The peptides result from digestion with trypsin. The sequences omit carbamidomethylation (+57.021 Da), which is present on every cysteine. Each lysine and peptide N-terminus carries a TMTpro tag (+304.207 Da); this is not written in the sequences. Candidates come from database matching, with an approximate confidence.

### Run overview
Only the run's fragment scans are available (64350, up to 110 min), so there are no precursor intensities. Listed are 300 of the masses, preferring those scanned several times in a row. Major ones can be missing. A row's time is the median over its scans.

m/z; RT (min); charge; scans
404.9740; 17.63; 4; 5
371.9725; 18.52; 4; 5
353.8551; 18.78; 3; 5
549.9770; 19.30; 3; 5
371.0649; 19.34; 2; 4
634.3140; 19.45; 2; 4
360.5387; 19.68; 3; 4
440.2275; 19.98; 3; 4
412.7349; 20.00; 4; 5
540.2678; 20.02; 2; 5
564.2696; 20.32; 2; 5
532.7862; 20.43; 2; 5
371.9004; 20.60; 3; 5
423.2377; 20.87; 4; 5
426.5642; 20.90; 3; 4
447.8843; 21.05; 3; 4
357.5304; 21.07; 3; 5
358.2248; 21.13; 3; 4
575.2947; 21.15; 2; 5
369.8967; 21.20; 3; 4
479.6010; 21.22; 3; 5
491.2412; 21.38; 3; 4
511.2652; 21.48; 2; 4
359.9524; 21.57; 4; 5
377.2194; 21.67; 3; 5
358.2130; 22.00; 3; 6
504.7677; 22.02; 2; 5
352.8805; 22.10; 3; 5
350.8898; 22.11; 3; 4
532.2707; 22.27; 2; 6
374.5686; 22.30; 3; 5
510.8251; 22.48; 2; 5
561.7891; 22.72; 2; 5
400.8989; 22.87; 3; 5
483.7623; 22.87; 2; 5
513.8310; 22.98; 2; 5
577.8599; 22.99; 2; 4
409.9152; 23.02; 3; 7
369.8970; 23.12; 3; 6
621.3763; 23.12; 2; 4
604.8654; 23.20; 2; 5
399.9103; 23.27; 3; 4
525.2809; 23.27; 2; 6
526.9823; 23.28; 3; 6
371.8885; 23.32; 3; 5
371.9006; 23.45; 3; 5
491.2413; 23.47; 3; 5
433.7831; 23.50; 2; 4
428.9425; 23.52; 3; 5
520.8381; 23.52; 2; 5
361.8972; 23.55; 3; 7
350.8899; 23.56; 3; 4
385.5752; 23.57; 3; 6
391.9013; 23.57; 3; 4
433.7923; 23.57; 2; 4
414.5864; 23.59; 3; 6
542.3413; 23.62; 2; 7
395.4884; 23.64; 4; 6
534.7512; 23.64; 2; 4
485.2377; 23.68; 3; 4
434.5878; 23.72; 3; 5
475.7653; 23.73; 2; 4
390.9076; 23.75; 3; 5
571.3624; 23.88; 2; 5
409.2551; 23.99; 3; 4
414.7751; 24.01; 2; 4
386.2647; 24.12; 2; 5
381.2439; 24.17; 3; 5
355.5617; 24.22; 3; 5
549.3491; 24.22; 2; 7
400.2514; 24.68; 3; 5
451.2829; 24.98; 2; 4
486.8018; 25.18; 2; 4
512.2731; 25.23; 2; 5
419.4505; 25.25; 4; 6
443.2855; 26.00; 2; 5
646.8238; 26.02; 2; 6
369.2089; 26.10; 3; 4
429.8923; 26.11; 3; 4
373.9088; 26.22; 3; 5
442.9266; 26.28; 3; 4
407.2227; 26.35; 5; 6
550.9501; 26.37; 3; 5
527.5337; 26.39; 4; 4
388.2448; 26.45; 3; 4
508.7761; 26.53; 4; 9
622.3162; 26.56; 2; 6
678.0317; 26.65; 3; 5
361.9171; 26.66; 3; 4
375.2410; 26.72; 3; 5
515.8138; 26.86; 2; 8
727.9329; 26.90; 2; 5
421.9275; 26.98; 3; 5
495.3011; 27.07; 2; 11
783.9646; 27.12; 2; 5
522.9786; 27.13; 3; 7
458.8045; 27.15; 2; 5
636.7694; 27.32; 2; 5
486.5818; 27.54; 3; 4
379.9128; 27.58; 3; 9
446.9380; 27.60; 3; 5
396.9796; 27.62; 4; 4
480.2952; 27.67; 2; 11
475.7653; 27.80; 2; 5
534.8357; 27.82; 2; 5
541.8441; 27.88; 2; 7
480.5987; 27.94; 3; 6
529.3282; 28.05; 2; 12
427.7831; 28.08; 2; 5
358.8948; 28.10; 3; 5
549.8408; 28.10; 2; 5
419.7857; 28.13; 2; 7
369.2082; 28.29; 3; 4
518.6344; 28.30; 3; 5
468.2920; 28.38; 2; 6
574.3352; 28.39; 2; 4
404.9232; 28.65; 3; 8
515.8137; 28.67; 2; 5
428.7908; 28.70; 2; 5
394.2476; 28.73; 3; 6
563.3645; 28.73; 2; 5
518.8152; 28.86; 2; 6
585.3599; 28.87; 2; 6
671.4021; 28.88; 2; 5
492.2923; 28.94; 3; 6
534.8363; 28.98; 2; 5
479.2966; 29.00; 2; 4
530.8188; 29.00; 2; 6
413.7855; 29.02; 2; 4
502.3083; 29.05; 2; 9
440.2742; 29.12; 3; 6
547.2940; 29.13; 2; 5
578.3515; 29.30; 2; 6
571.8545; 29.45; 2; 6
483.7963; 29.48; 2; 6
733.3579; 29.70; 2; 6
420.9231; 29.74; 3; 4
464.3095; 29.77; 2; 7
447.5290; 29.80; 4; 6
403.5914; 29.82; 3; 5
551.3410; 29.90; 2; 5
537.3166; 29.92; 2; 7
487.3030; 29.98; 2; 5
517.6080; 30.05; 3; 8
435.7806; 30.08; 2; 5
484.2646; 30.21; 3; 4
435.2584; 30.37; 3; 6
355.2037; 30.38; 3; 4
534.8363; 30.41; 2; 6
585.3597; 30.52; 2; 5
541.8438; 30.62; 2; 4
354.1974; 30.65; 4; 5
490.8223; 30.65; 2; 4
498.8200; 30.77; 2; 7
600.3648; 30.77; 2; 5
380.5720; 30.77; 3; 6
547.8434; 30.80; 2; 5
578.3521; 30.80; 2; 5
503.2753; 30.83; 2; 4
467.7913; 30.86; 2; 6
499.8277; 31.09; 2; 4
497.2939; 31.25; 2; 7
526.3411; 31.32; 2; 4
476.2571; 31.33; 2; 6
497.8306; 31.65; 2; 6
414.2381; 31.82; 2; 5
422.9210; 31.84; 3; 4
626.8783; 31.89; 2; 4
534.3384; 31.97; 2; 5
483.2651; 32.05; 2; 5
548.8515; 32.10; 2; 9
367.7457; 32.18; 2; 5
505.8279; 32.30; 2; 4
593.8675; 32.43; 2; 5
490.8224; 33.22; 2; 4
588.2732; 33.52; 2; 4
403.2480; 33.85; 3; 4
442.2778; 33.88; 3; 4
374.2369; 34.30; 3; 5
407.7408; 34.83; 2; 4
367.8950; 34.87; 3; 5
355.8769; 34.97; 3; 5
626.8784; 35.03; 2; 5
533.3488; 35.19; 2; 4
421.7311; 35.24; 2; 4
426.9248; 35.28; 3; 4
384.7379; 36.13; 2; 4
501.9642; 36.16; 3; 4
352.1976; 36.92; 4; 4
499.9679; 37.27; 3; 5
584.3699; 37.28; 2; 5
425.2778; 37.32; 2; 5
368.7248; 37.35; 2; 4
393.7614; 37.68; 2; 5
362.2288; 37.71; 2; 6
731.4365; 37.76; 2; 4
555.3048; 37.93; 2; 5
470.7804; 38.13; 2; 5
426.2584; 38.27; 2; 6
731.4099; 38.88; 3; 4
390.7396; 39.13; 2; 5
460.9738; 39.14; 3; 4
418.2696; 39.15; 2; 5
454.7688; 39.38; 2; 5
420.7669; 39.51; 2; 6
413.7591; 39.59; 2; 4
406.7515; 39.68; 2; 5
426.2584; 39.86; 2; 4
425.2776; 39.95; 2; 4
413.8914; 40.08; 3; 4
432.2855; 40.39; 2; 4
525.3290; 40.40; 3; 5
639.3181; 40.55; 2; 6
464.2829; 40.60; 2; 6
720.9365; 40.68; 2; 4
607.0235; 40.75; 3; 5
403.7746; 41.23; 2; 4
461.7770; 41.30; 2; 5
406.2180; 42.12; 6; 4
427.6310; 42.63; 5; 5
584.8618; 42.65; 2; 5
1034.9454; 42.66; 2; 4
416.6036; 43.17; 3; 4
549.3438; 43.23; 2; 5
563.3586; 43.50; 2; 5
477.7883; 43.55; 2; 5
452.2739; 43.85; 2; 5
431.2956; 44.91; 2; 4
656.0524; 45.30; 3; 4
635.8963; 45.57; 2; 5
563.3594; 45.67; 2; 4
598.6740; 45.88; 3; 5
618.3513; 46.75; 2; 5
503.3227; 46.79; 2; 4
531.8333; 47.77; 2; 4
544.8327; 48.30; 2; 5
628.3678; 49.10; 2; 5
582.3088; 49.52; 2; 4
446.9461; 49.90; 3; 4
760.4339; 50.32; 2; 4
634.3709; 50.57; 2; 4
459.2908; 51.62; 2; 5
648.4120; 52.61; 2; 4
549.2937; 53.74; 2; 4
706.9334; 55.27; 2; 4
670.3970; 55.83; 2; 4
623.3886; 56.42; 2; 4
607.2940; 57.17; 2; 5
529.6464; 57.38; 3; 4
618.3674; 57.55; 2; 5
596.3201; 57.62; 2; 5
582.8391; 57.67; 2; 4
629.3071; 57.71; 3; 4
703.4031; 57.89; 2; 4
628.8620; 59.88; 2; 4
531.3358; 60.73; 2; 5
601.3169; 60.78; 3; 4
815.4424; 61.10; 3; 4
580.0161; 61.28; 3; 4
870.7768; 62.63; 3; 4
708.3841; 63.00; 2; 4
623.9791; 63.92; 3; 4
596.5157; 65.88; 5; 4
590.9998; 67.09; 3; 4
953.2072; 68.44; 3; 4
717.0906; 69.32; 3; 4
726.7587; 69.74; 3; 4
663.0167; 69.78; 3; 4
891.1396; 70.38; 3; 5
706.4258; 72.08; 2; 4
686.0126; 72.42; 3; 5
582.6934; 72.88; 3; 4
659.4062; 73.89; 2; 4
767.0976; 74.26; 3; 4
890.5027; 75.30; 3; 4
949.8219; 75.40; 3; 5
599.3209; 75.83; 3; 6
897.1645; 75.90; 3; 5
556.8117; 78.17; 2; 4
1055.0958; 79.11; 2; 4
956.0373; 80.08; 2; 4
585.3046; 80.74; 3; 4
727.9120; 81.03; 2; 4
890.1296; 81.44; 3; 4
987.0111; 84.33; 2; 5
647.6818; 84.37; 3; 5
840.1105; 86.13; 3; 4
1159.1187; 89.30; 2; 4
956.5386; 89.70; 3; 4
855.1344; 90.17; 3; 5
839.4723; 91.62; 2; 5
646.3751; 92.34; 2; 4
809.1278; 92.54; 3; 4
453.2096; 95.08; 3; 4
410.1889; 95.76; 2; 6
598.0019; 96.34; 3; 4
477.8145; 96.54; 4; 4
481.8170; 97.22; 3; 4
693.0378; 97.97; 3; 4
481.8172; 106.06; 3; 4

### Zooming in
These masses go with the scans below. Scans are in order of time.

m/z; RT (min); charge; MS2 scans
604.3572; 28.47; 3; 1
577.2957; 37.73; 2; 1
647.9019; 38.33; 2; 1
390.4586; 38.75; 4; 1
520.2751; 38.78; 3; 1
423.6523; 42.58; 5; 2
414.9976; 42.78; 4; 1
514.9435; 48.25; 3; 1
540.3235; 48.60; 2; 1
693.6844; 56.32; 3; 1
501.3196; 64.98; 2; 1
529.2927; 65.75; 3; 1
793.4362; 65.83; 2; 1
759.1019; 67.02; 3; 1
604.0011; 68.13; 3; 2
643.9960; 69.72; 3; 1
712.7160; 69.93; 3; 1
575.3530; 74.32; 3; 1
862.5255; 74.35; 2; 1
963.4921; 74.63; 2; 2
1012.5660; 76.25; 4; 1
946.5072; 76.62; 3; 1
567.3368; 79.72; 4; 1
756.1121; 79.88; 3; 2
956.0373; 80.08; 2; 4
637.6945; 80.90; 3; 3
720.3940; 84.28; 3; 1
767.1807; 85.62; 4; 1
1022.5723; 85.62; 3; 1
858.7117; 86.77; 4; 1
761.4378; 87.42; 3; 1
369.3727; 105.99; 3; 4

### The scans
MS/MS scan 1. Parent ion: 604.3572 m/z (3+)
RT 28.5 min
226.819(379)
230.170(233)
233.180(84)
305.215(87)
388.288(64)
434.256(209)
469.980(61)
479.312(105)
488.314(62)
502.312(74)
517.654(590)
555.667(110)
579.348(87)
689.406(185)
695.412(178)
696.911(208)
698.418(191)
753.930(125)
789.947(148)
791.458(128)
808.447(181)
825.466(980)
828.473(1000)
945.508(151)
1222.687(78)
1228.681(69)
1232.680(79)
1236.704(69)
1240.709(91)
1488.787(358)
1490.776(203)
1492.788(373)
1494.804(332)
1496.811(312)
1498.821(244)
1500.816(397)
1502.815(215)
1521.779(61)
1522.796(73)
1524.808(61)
Sequence: EKHKDGGAG - 60% / anything else - 40%
Marked peaks:
808.45  y6
945.51  y7
689.41  y8(2+)
434.26  b1
502.31  b3(2+)
305.22  cleaved tag

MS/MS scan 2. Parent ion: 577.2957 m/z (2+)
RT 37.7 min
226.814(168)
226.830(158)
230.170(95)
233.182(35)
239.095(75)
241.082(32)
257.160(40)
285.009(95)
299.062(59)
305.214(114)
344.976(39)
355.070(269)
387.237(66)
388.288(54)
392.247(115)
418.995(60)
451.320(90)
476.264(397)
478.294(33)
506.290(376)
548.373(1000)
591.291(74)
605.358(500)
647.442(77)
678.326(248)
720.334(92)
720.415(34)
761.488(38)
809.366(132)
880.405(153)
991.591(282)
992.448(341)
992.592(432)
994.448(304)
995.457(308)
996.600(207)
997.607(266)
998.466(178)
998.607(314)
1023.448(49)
Sequence: EEDMAVR - 99%
Marked peaks:
476.26  y4
591.29  y5
720.33  y6
678.33  b3
809.37  b4
880.41  b5
257.16  y2-NH3
305.21  cleaved tag

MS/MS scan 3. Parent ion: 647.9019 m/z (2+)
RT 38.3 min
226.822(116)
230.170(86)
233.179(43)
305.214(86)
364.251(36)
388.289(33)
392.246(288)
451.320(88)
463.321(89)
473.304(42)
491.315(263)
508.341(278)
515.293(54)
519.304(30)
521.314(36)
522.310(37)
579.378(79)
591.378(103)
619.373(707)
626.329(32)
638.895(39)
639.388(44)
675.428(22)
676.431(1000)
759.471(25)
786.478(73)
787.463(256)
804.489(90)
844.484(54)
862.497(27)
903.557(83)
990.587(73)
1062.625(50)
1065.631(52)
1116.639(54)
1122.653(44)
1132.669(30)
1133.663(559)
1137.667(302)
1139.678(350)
Sequence: SVQPAGK - 99%
Marked peaks:
451.32  y1
508.34  y2
579.38  y3
676.43  y4
804.49  y5
903.56  y6
392.25  b1
491.32  b2
619.37  b3
787.46  b5
844.48  b6
473.30  b2-H2O
364.25  a1
463.32  a2
591.38  a3
759.47  a5
638.90  prec-H2O(2+)
639.39  prec-NH3(2+)
305.21  cleaved tag

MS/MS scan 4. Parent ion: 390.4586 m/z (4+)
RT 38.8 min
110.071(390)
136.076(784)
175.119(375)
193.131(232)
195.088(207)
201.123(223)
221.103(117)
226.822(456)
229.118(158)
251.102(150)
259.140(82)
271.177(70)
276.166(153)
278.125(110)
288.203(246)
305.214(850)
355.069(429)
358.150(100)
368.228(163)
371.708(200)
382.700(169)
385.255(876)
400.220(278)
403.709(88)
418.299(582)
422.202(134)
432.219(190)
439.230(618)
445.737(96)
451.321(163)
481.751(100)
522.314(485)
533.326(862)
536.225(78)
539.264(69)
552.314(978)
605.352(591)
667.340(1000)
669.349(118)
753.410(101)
Sequence: LDYGHM(+15.99)HPIR - 99%
Marked peaks:
175.12  y1
288.20  y2
385.26  y3
193.13  y3(2+)
522.31  y4
669.35  y5
403.71  y6(2+)
432.22  y7(2+)
418.30  b1
533.33  b2
753.41  b4
445.74  b5(2+)
271.18  y2-NH3
368.23  y3-NH3
605.35  y5-CH4SO
371.71  y6-CH4SO(2+)
400.22  y7-CH4SO(2+)
195.09  internal-GH
358.15  internal-YGH
110.07  Imm-H
136.08  Imm-Y
305.21  cleaved tag

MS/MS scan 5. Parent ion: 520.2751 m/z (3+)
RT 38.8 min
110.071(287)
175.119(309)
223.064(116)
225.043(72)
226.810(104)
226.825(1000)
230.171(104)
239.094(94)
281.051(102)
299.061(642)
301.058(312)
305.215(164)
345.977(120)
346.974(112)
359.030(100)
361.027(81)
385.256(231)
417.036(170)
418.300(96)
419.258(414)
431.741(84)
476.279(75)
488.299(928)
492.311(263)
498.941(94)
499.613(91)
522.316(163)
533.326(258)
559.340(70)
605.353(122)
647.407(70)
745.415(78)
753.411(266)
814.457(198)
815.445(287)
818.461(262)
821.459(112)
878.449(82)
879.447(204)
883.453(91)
The same neutral mass as scan 4, at another charge and at about the same time. The peaks in common include that scan's b1, b2, b4, y1, y3 and y4.
Sequence: LDYGHM(+15.99)HPIR - 99%
Marked peaks:
175.12  y1
385.26  y3
522.32  y4
418.30  b1
533.33  b2
753.41  b4
605.35  y5-CH4SO
498.94  prec-CH4SO(3+)
110.07  Imm-H
305.22  cleaved tag

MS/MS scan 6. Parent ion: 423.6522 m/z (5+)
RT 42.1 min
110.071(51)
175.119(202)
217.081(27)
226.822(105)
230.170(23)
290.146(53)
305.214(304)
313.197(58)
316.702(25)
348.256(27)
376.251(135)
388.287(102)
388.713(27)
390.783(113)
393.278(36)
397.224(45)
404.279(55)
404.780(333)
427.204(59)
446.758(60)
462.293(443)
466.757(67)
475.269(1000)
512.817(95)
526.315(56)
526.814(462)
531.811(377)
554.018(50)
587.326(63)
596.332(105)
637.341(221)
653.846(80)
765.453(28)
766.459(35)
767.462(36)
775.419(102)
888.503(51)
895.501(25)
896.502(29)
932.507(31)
Sequence: AKN(+0.98)EIGVRPLHDR - 99%
Marked peaks:
175.12  y1
290.15  y2
427.20  y3
637.34  y5
397.22  y6(2+)
446.76  y7(2+)
475.27  y8(2+)
531.81  y9(2+)
596.33  y10(2+)
653.85  y11(2+)
376.25  b1
404.78  b2(2+)
462.29  b3(2+)
526.81  b4(2+)
388.71  y6-NH3(2+)
932.51  y8-NH3
466.76  y8-NH3(2+)
587.33  y10-H2O(2+)
348.26  a1
313.20  internal-GVR
110.07  Imm-H
305.21  cleaved tag

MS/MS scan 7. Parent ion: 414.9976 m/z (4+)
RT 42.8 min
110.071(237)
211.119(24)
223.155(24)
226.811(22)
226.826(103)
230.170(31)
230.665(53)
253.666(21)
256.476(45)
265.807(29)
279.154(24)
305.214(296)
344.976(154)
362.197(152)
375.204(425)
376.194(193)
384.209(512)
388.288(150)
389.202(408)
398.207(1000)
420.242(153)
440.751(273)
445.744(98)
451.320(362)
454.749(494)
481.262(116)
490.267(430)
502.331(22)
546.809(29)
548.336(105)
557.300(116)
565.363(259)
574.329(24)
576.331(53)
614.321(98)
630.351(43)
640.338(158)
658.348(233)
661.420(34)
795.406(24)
Sequence: DHTHLALNK - 99%
Marked peaks:
451.32  y1
565.36  y2
420.24  b1
557.30  b2
279.15  b2(2+)
658.35  b3
795.41  b4
398.21  b4(2+)
265.81  b4(3+)
454.75  b5(2+)
490.27  b6(2+)
546.81  b7(2+)
548.34  y2-NH3
661.42  y3-NH3
640.34  b3-H2O
389.20  b4-H2O(2+)
445.74  b5-H2O(2+)
481.26  b6-H2O(2+)
630.35  a3
110.07  Imm-H
305.21  cleaved tag

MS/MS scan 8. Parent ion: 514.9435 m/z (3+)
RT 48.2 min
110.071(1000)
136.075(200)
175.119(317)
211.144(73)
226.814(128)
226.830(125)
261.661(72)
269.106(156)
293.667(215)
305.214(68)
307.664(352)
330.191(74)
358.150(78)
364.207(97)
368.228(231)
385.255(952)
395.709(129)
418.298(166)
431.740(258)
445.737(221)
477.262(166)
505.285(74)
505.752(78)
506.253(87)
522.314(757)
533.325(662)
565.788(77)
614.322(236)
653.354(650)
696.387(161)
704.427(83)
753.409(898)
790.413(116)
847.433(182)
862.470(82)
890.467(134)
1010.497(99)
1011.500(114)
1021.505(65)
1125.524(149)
Against scan 5, this peptide measures about 15.99 Da lighter. The peaks in common include that scan's b1, b2, b4, y1, y3 and y4.
Sequence: LDYGHMHPIR - 99%
Marked peaks:
175.12  y1
385.26  y3
522.31  y4
261.66  y4(2+)
653.35  y5
790.41  y6
395.71  y6(2+)
847.43  y7
1010.50  y8
505.75  y8(2+)
1125.52  y9
418.30  b1
533.33  b2
696.39  b3
753.41  b4
890.47  b5
445.74  b5(2+)
1021.51  b6
368.23  y3-NH3
505.29  y4-NH3
862.47  a5
211.14  internal-PI
269.11  internal-HM
358.15  internal-YGH
110.07  Imm-H
136.08  Imm-Y
305.21  cleaved tag
506.25  y8(2+) M+1
1011.50  y8 M+1

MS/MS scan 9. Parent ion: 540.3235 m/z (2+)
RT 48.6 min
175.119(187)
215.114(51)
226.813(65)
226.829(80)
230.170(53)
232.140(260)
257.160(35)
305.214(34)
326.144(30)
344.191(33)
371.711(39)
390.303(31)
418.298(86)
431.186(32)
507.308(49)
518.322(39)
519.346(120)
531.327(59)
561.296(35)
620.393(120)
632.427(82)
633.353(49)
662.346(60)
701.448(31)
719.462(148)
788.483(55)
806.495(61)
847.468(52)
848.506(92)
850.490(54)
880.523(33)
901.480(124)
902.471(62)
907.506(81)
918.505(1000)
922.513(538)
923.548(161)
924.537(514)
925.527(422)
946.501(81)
Sequence: LTISEGR - 80% / ITLSEGR - 15%
The sequence fits with Ile and with Leu.
Marked peaks (first sequence):
175.12  y1
232.14  y2
561.30  y5
662.35  y6
418.30  b1
519.35  b2
632.43  b3
719.46  b4
848.51  b5
215.11  y2-NH3
431.19  y4-NH3
701.45  b4-H2O
390.30  a1
305.21  cleaved tag

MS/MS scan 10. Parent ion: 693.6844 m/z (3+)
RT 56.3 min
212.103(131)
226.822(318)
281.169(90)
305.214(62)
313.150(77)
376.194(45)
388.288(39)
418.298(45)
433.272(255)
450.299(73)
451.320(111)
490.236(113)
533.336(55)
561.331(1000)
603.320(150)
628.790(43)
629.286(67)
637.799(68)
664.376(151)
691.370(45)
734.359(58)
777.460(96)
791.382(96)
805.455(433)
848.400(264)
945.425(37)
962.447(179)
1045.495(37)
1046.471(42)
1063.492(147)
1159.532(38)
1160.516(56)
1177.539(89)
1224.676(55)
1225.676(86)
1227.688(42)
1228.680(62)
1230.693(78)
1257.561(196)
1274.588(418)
Sequence: QQMLPNTNGGMLNSNR - 99%
Marked peaks:
376.19  y3
490.24  y4
603.32  y5
734.36  y6
791.38  y7
848.40  y8
962.45  y9
1063.49  y10
1177.54  y11
1274.59  y12
637.80  y12(2+)
433.27  b1
561.33  b2
805.46  b4
945.43  y9-NH3
1046.47  y10-NH3
1159.53  y11-H2O
1160.52  y11-NH3
1257.56  y12-NH3
628.79  y12-H2O(2+)
629.29  y12-NH3(2+)
533.34  a2
664.38  a3
777.46  a4
212.10  internal-PN
313.15  internal-PNT
305.21  cleaved tag

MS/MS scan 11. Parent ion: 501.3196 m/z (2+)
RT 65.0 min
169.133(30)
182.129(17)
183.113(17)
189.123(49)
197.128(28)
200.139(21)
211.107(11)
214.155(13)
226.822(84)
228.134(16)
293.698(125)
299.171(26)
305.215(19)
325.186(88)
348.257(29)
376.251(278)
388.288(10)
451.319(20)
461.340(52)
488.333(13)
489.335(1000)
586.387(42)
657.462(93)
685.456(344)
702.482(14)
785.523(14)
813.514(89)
Sequence: AIPVQVA - 95%
Marked peaks:
189.12  y2
376.25  b1
489.34  b2
586.39  b3
685.46  b4
813.51  b5
299.17  y3-H2O
348.26  a1
461.34  a2
657.46  a4
785.52  a5
169.13  internal-PV-CO
197.13  internal-PV
200.14  internal-VQ-CO
228.13  internal-VQ
325.19  internal-PVQ
305.22  cleaved tag

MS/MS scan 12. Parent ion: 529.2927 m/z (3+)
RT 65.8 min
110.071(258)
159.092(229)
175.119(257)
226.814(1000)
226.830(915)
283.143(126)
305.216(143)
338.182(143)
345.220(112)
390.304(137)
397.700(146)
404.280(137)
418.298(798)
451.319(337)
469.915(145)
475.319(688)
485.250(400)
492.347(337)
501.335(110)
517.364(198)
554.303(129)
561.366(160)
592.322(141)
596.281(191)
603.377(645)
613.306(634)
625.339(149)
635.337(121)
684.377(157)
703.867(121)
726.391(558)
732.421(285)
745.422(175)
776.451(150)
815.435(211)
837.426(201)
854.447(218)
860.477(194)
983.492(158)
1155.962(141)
Sequence: IGQEQLQFYR - 99%
Marked peaks:
175.12  y1
338.18  y2
485.25  y3
613.31  y4
726.39  y5
854.45  y6
983.49  y7
418.30  b1
475.32  b2
603.38  b3
732.42  b4
860.48  b5
596.28  y4-NH3
837.43  y6-NH3
390.30  a1
305.22  cleaved tag

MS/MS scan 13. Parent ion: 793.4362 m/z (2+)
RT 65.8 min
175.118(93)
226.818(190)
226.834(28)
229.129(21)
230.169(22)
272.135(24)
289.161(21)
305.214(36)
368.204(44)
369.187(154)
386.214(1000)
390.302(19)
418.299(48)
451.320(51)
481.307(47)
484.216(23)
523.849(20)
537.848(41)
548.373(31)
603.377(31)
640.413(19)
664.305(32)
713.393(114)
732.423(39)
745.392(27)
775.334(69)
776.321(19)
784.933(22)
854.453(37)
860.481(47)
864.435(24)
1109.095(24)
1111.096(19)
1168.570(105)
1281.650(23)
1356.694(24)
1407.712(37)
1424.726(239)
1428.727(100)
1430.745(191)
The same neutral mass as scan 12, at another charge and at about the same time. Recurring here: that scan's b1, b3, b4, b5, y1 and y6.
Sequence: IGQEQLQFYR - 90%
Marked peaks:
175.12  y1
854.45  y6
1168.57  y9
418.30  b1
603.38  b3
732.42  b4
860.48  b5
390.30  a1
305.21  cleaved tag

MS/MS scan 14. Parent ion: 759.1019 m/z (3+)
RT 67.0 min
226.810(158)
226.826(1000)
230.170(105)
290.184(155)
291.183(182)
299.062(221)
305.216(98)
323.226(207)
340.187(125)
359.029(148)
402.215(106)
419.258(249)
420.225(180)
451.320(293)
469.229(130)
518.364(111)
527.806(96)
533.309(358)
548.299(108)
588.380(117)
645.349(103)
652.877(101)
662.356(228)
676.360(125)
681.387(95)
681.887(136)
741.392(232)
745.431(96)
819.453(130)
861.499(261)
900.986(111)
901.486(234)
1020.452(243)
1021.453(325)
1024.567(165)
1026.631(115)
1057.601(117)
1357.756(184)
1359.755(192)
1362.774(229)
Sequence: AGVTLDYPQPIVEHK - 90%
Marked peaks:
451.32  y1
588.38  y2
1026.63  y6
861.50  b6
1024.57  b7
305.22  cleaved tag

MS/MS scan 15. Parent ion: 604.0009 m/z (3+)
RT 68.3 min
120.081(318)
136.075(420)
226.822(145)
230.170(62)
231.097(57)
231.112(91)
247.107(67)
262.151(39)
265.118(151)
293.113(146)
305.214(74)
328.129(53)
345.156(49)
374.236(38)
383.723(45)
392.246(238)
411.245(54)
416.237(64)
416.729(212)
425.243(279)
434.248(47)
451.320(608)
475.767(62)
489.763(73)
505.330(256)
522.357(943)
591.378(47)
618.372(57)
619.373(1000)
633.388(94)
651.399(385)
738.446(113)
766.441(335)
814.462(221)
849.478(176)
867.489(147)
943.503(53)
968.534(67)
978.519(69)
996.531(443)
Sequence: SLNFTEYEAK - 99%
Marked peaks:
451.32  y1
522.36  y2
651.40  y3
814.46  y4
943.50  y5
392.25  b1
505.33  b2
619.37  b3
766.44  b4
867.49  b5
996.53  b6
633.39  y3-H2O
849.48  b5-H2O
978.52  b6-H2O
591.38  a3
738.45  a4
968.53  a6
231.10  internal-TE
265.12  internal-EY-CO
293.11  internal-EY
120.08  Imm-F
136.08  Imm-Y
305.21  cleaved tag

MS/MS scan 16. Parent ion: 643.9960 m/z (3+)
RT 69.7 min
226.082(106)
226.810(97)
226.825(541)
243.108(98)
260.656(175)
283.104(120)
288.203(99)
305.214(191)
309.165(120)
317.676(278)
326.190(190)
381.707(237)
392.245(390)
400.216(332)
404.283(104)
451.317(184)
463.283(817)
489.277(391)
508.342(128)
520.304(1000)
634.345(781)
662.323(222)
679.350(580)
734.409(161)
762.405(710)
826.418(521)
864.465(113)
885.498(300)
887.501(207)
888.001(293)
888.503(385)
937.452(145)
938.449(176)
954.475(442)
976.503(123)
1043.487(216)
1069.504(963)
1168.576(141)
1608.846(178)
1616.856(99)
Sequence: SAGNQVDQFW(+3.99)SNIR - 90%
Marked peaks:
288.20  y2
489.28  y4
679.35  y5
826.42  y6
954.48  y7
1069.50  y8
1168.58  y9
392.25  b1
463.28  b2
520.30  b3
634.35  b4
762.41  b5
976.50  b7
662.32  y5-NH3
937.45  y7-NH3
734.41  a5
243.11  internal-NQ
305.21  cleaved tag

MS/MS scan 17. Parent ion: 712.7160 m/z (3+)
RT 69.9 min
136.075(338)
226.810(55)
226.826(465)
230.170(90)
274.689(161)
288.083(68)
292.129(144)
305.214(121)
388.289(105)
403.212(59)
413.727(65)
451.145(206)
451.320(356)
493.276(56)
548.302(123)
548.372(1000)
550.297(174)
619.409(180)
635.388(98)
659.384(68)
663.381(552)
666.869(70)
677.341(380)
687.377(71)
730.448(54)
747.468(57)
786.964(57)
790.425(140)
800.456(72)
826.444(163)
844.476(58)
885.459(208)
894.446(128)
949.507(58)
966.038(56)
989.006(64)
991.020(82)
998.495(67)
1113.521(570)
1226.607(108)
Sequence: GMGIYGDDIYQAPK - 99%
Marked peaks:
451.32  y1
548.37  y2
274.69  y2(2+)
619.41  y3
747.47  y4
493.28  b2
550.30  b3
663.38  b4
826.44  b5
998.50  b7
1113.52  b8
1226.61  b9
730.45  y4-NH3
635.39  a4
288.08  internal-GDD
292.13  internal-YQ
451.15  internal-YGDD
136.08  Imm-Y
305.21  cleaved tag

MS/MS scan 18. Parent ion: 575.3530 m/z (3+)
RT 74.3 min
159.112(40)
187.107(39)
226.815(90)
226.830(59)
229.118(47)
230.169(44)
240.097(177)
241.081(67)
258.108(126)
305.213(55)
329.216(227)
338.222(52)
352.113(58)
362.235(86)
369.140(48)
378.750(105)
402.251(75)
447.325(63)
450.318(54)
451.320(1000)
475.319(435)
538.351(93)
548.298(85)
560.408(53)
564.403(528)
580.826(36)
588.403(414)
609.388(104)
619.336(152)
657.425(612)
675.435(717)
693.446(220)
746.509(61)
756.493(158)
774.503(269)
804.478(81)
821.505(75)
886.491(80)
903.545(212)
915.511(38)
Sequence: GLISVEQEIK - 99%
Marked peaks:
451.32  y1
564.40  y2
693.45  y3
821.51  y4
362.24  b1
475.32  b2
588.40  b3
675.44  b4
774.50  b5
903.55  b6
338.22  y3-H2O(2+)
804.48  y4-NH3
402.25  y4-H2O(2+)
657.43  b4-H2O
756.49  b5-H2O
447.33  a2
560.41  a3
746.51  a5
159.11  internal-SV-CO
187.11  internal-SV
229.12  internal-VE
240.10  internal-EQ-H2O
258.11  internal-EQ
305.21  cleaved tag

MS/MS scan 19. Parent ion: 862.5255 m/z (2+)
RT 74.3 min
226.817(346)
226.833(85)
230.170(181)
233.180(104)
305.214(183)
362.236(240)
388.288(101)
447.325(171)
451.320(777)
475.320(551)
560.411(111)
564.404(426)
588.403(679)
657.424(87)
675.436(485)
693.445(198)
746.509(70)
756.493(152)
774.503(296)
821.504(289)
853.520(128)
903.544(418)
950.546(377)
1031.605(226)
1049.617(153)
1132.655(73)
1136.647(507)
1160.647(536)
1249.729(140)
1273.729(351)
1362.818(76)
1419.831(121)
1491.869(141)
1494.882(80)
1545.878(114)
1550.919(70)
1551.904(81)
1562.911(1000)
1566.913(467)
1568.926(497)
The same neutral mass as scan 18, in a different charge state and at about the same time. Recurring here: that scan's b3, b4, b5, b6, y1, y2, y3 and y4.
Sequence: GLISVEQEIK - 99%
Marked peaks:
451.32  y1
564.40  y2
693.45  y3
821.50  y4
950.55  y5
1049.62  y6
1136.65  y7
1249.73  y8
1362.82  y9
362.24  b1
475.32  b2
588.40  b3
675.44  b4
774.50  b5
903.54  b6
1031.61  b7
1160.65  b8
1273.73  b9
657.42  b4-H2O
756.49  b5-H2O
447.33  a2
560.41  a3
746.51  a5
1132.66  a8
853.52  prec-H2O(2+)
305.21  cleaved tag

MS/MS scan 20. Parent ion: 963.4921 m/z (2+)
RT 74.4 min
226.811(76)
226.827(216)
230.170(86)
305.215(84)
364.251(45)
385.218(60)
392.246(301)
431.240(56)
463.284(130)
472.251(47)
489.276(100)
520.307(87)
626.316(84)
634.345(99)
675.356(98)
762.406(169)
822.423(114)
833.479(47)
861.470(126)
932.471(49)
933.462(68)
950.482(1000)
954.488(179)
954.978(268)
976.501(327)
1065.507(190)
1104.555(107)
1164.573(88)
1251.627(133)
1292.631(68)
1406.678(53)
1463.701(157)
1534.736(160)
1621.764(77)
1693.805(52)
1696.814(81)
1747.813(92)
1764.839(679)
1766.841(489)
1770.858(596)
Against scan 16, the neutral mass is about 4.00 Da lighter. Shared peaks include scan 16's b1, b2, b3, b4, b5, b7 and y4. Moved by the same mass: scan 16's y5 to 675.36, y6 to 822.42, y7 to 950.48, y8 to 1065.51, y9 to 1164.57.
Sequence: SAGNQVDQFWSNIR - 99%
Marked peaks:
489.28  y4
675.36  y5
822.42  y6
950.48  y7
1065.51  y8
1164.57  y9
1292.63  y10
1406.68  y11
1463.70  y12
1534.74  y13
392.25  b1
463.28  b2
520.31  b3
634.35  b4
762.41  b5
861.47  b6
976.50  b7
1104.56  b8
1251.63  b9
385.22  y3-NH3
472.25  y4-NH3
932.47  y7-H2O
933.46  y7-NH3
1621.76  b12-NH3
364.25  a1
833.48  a6
954.49  prec-H2O(2+)
954.98  prec-NH3(2+)
305.22  cleaved tag

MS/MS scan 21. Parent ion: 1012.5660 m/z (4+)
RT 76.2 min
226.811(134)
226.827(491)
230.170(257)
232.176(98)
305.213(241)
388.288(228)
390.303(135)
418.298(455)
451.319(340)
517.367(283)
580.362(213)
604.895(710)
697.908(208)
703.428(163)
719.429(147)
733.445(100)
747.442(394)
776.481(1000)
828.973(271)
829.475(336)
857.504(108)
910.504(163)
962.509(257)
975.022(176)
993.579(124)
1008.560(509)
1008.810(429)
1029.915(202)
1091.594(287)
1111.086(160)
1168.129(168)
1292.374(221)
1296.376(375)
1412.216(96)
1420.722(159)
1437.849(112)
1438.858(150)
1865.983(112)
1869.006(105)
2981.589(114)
Sequence: IVGESGDKVYYENGTLYINDKPVEK - 99%
Marked peaks:
451.32  y1
580.36  y2
776.48  y4
604.90  y5(2+)
1437.85  y7
719.43  y7(2+)
857.50  y9(2+)
418.30  b1
517.37  b2
703.43  b4
962.51  b7
697.91  b8(2+)
747.44  b9(2+)
828.97  b10(2+)
910.50  b11(2+)
975.02  b12(2+)
1111.09  b15(2+)
829.48  b6-H2O
390.30  a1
305.21  cleaved tag
1438.86  y7 M+1

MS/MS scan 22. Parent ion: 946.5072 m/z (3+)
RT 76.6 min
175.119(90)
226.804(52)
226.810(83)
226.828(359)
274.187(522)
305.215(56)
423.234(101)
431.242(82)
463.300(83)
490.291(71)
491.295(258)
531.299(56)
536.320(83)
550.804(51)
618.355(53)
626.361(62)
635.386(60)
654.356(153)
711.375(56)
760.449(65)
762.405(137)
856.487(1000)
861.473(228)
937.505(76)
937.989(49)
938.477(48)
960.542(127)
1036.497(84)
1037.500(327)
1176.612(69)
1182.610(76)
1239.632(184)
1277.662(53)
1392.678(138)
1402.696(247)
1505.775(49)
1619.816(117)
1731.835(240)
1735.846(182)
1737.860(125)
Sequence: QNASGVVTGLTIDTGNNQQVLFTR - 99%
Marked peaks:
175.12  y1
423.23  y3
536.32  y4
635.39  y5
1176.61  y10
1277.66  y11
1392.68  y12
1505.78  y13
618.36  b3
762.41  b5
861.47  b6
960.54  b7
305.22  cleaved tag
Looks chimeric with: WYGPNDPVSLADVR, 2+, precursor 946.99. Ions: y2 274.19, b2 654.36, b3 711.38, y8 856.49, b6 1037.50, y11 1182.61, y12 1239.63, y13 1402.70

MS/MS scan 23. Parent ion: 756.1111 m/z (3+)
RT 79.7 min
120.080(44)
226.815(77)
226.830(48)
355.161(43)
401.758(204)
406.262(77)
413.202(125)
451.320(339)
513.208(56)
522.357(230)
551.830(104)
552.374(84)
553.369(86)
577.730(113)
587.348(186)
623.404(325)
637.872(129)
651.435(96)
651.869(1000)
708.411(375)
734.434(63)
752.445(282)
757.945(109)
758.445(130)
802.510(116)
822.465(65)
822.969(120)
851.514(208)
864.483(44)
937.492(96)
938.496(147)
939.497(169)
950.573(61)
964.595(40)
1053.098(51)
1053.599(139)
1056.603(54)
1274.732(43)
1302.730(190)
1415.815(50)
Sequence: VLERSNAVDLIVSDK - 90%
Marked peaks:
451.32  y1
752.45  y4
802.51  b4
401.76  b4(2+)
587.35  b8(2+)
757.95  b11(2+)
734.43  y4-H2O
1056.60  b7-H2O
758.45  b11(2+) M+1

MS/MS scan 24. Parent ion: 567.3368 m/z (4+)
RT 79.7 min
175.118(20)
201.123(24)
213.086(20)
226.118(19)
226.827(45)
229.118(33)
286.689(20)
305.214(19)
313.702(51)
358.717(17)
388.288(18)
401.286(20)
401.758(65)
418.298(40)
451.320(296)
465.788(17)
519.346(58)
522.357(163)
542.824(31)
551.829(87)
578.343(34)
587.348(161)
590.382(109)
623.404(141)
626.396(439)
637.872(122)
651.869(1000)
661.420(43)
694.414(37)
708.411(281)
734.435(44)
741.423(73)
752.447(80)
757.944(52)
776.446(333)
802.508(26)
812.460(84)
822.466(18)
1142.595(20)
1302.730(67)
The same neutral mass as scan 23, in a different charge state and at about the same time. Shared peaks include that scan's b4, b4(2+), b8(2+), b11(2+), y1 and y4.
Sequence: VLERSNAVDLIVSDK - 90%
Marked peaks:
451.32  y1
752.45  y4
802.51  b4
401.76  b4(2+)
587.35  b8(2+)
757.94  b11(2+)
734.44  y4-H2O
578.34  b8-H2O(2+)
305.21  cleaved tag

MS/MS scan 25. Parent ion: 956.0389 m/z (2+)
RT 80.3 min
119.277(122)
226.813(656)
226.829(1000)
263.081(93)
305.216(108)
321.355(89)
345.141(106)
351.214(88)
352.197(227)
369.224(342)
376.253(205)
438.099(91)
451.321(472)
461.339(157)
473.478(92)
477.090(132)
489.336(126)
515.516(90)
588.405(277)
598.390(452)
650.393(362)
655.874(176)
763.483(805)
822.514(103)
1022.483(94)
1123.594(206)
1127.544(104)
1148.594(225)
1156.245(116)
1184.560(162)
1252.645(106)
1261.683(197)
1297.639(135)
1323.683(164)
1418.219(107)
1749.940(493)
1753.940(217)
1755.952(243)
Sequence: ALVAENMDLPAIPPR - 99%
Marked peaks:
369.22  y3
650.39  y6
763.48  y7
1123.59  y10
1252.65  y11
1323.68  y12
376.25  b1
489.34  b2
588.41  b3
1148.59  b8
1261.68  b9
351.21  y3-H2O
352.20  y3-NH3
461.34  a2
305.22  cleaved tag

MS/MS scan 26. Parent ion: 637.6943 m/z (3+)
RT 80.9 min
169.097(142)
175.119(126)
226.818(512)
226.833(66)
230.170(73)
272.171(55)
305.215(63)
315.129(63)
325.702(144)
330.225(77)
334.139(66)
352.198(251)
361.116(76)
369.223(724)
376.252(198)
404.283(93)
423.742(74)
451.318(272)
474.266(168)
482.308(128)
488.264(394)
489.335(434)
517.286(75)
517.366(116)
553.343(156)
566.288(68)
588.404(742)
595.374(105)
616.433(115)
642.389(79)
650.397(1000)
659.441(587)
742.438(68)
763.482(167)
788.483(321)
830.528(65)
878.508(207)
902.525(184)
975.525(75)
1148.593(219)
Same neutral mass as scan 25, in a different charge state. The peaks in common include scan 25's b1, b2, b3, b8, y3, y6 and y7.
Sequence: ALVAENMDLPAIPPR - 99%
Marked peaks:
175.12  y1
272.17  y2
369.22  y3
482.31  y4
553.34  y5
650.40  y6
325.70  y6(2+)
763.48  y7
878.51  y8
376.25  b1
489.34  b2
588.40  b3
659.44  b4
788.48  b5
902.53  b6
1148.59  b8
352.20  y3-NH3
169.10  internal-PA
315.13  internal-AEN
361.12  internal-NMD
305.22  cleaved tag
Looks chimeric with: VIVVDPESEAPQAYFGSK, 4+, precursor 636.85. Ions: y1 451.32, b2 517.37, y3 595.37, b3 616.43, y4 742.44, b5 830.53

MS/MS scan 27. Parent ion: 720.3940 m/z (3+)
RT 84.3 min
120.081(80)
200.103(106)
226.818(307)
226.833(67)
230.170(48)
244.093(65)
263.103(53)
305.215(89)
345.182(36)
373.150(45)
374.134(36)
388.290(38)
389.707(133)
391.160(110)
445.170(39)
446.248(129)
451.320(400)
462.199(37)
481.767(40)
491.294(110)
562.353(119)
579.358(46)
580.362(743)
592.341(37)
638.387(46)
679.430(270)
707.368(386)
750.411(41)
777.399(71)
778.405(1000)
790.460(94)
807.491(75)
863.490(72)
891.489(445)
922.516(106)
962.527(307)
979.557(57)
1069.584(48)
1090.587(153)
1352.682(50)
Sequence: WTDAIAQFDQVEK - 99%
Marked peaks:
451.32  y1
580.36  y2
679.43  y3
807.49  y4
922.52  y5
1069.58  y6
491.29  b1
592.34  b2
707.37  b3
778.41  b4
891.49  b5
962.53  b6
1090.59  b7
1352.68  b9
562.35  y2-H2O
790.46  y4-NH3
750.41  a4
863.49  a5
200.10  internal-AQ
244.09  internal-DQ
263.10  internal-FD
391.16  internal-QFD
462.20  internal-AQFD
120.08  Imm-F
305.22  cleaved tag

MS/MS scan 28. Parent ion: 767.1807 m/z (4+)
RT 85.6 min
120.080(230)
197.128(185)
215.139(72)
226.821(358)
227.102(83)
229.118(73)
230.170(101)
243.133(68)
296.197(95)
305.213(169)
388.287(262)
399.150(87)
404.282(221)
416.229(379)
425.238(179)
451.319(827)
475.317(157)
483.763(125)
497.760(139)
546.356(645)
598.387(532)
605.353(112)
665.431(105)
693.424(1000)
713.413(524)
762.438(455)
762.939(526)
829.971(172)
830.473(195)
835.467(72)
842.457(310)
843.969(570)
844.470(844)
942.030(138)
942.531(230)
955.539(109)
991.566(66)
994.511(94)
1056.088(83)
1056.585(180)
Sequence: VAAFPEGDKYPVVELEDFK - 99%
Marked peaks:
451.32  y1
598.39  y2
713.41  y3
842.46  y4
955.54  y5
404.28  b1
475.32  b2
546.36  b3
693.42  b4
762.44  b9(2+)
843.97  b10(2+)
942.03  b12(2+)
991.57  b13(2+)
1056.09  b14(2+)
665.43  a4
197.13  internal-PV
215.14  internal-EL-CO
227.10  internal-PE
229.12  internal-VE
243.13  internal-EL
296.20  internal-PVV
399.15  internal-PEGD
425.24  internal-PVVE
605.35  internal-GDK
994.51  internal-PEGDKY
120.08  Imm-F
305.21  cleaved tag
762.94  b9(2+) M+1
844.47  b10(2+) M+1
942.53  b12(2+) M+1
1056.59  b14(2+) M+1

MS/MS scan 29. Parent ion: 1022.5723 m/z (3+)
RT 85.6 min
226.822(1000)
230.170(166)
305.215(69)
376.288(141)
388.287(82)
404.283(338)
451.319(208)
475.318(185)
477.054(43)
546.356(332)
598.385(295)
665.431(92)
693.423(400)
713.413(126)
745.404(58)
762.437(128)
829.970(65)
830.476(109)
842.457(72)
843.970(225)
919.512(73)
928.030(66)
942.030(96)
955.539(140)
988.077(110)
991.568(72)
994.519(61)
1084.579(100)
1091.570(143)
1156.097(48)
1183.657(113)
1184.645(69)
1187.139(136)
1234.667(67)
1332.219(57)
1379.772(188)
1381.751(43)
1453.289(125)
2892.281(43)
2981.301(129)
Same neutral mass as scan 28, at another charge and at about the same time. Recurring here: that scan's b10(2+), b12(2+), b13(2+), y1, y2, y3, y4 and y5.
Sequence: VAAFPEGDKYPVVELEDFK - 99%
Marked peaks:
451.32  y1
598.39  y2
713.41  y3
842.46  y4
955.54  y5
1084.58  y6
1183.66  y7
1379.77  y9
988.08  y11(2+)
1187.14  y15(2+)
404.28  b1
475.32  b2
546.36  b3
693.42  b4
919.51  b6
1091.57  b8
762.44  b9(2+)
843.97  b10(2+)
942.03  b12(2+)
991.57  b13(2+)
1234.67  b17(2+)
376.29  a1
665.43  a4
994.52  internal-PEGDKY
305.22  cleaved tag

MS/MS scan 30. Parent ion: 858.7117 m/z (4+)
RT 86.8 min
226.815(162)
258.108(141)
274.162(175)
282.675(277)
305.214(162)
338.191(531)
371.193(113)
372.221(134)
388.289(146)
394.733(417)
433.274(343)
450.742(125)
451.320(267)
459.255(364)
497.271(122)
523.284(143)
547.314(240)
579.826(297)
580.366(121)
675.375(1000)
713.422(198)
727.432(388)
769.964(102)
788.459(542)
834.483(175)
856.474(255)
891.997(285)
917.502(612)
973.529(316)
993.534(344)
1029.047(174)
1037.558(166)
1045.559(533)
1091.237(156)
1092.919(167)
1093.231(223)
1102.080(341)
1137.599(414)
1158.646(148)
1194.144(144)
Sequence: QNQLEQLAEQYDELKHEFEK - 99%
Marked peaks:
451.32  y1
580.37  y2
727.43  y3
856.47  y4
993.53  y5
497.27  y5(2+)
713.42  y6(2+)
769.96  y7(2+)
834.48  y8(2+)
892.00  y9(2+)
973.53  y10(2+)
1037.56  y11(2+)
1102.08  y12(2+)
1137.60  y13(2+)
1194.14  y14(2+)
433.27  b1
547.31  b2
675.38  b3
788.46  b4
917.50  b5
1045.56  b6
1158.65  b7
1029.05  y11-NH3(2+)
258.11  internal-EQ
371.19  internal-QLE
305.21  cleaved tag

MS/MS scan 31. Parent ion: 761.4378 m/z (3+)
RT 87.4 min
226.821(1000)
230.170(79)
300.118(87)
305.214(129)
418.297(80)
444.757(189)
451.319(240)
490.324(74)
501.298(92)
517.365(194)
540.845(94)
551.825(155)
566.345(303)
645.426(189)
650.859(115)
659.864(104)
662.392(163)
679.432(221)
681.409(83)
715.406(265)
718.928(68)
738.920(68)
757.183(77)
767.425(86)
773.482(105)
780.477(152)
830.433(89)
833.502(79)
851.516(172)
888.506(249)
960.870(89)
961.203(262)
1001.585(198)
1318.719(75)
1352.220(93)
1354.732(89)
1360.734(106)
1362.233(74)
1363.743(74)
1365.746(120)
Sequence: LVQQDLTDTLATLDK - 99%
Marked peaks:
451.32  y1
566.35  y2
679.43  y3
780.48  y4
851.52  y5
418.30  b1
517.37  b2
645.43  b3
773.48  b4
888.51  b5
1001.59  b6
1318.72  b9
833.50  y5-H2O
305.21  cleaved tag

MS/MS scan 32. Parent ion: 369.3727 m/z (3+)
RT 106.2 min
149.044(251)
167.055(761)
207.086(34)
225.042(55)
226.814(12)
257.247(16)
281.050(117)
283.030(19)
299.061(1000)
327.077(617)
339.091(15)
Sequence: unidentified

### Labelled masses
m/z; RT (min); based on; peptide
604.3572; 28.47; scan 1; EKHKDGGAG (uncertain)
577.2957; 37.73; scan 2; EEDMAVR
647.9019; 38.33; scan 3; SVQPAGK
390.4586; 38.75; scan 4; LDYGHM(+15.99)HPIR
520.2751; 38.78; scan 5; LDYGHM(+15.99)HPIR
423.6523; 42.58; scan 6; AKN(+0.98)EIGVRPLHDR
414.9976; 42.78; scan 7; DHTHLALNK
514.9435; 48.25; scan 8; LDYGHMHPIR
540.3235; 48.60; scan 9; LTISEGR (I or L uncertain)
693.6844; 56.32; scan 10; QQMLPNTNGGMLNSNR
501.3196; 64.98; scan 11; AIPVQVA
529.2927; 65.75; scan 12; IGQEQLQFYR
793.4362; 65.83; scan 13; IGQEQLQFYR
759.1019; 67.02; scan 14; AGVTLDYPQPIVEHK
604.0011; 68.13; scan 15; SLNFTEYEAK
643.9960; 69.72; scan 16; SAGNQVDQFW(+3.99)SNIR
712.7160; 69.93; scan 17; GMGIYGDDIYQAPK
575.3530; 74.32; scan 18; GLISVEQEIK
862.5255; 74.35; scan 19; GLISVEQEIK
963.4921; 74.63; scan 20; SAGNQVDQFWSNIR
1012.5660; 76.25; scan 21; IVGESGDKVYYENGTLYINDKPVEK
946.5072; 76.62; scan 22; QNASGVVTGLTIDTGNNQQVLFTR
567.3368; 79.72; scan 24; VLERSNAVDLIVSDK
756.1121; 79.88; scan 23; VLERSNAVDLIVSDK
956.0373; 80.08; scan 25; ALVAENMDLPAIPPR
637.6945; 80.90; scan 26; ALVAENMDLPAIPPR
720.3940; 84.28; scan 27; WTDAIAQFDQVEK
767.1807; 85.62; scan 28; VAAFPEGDKYPVVELEDFK
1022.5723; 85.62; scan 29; VAAFPEGDKYPVVELEDFK
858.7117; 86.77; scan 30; QNQLEQLAEQYDELKHEFEK
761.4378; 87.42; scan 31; LVQQDLTDTLATLDK
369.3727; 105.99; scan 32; unassigned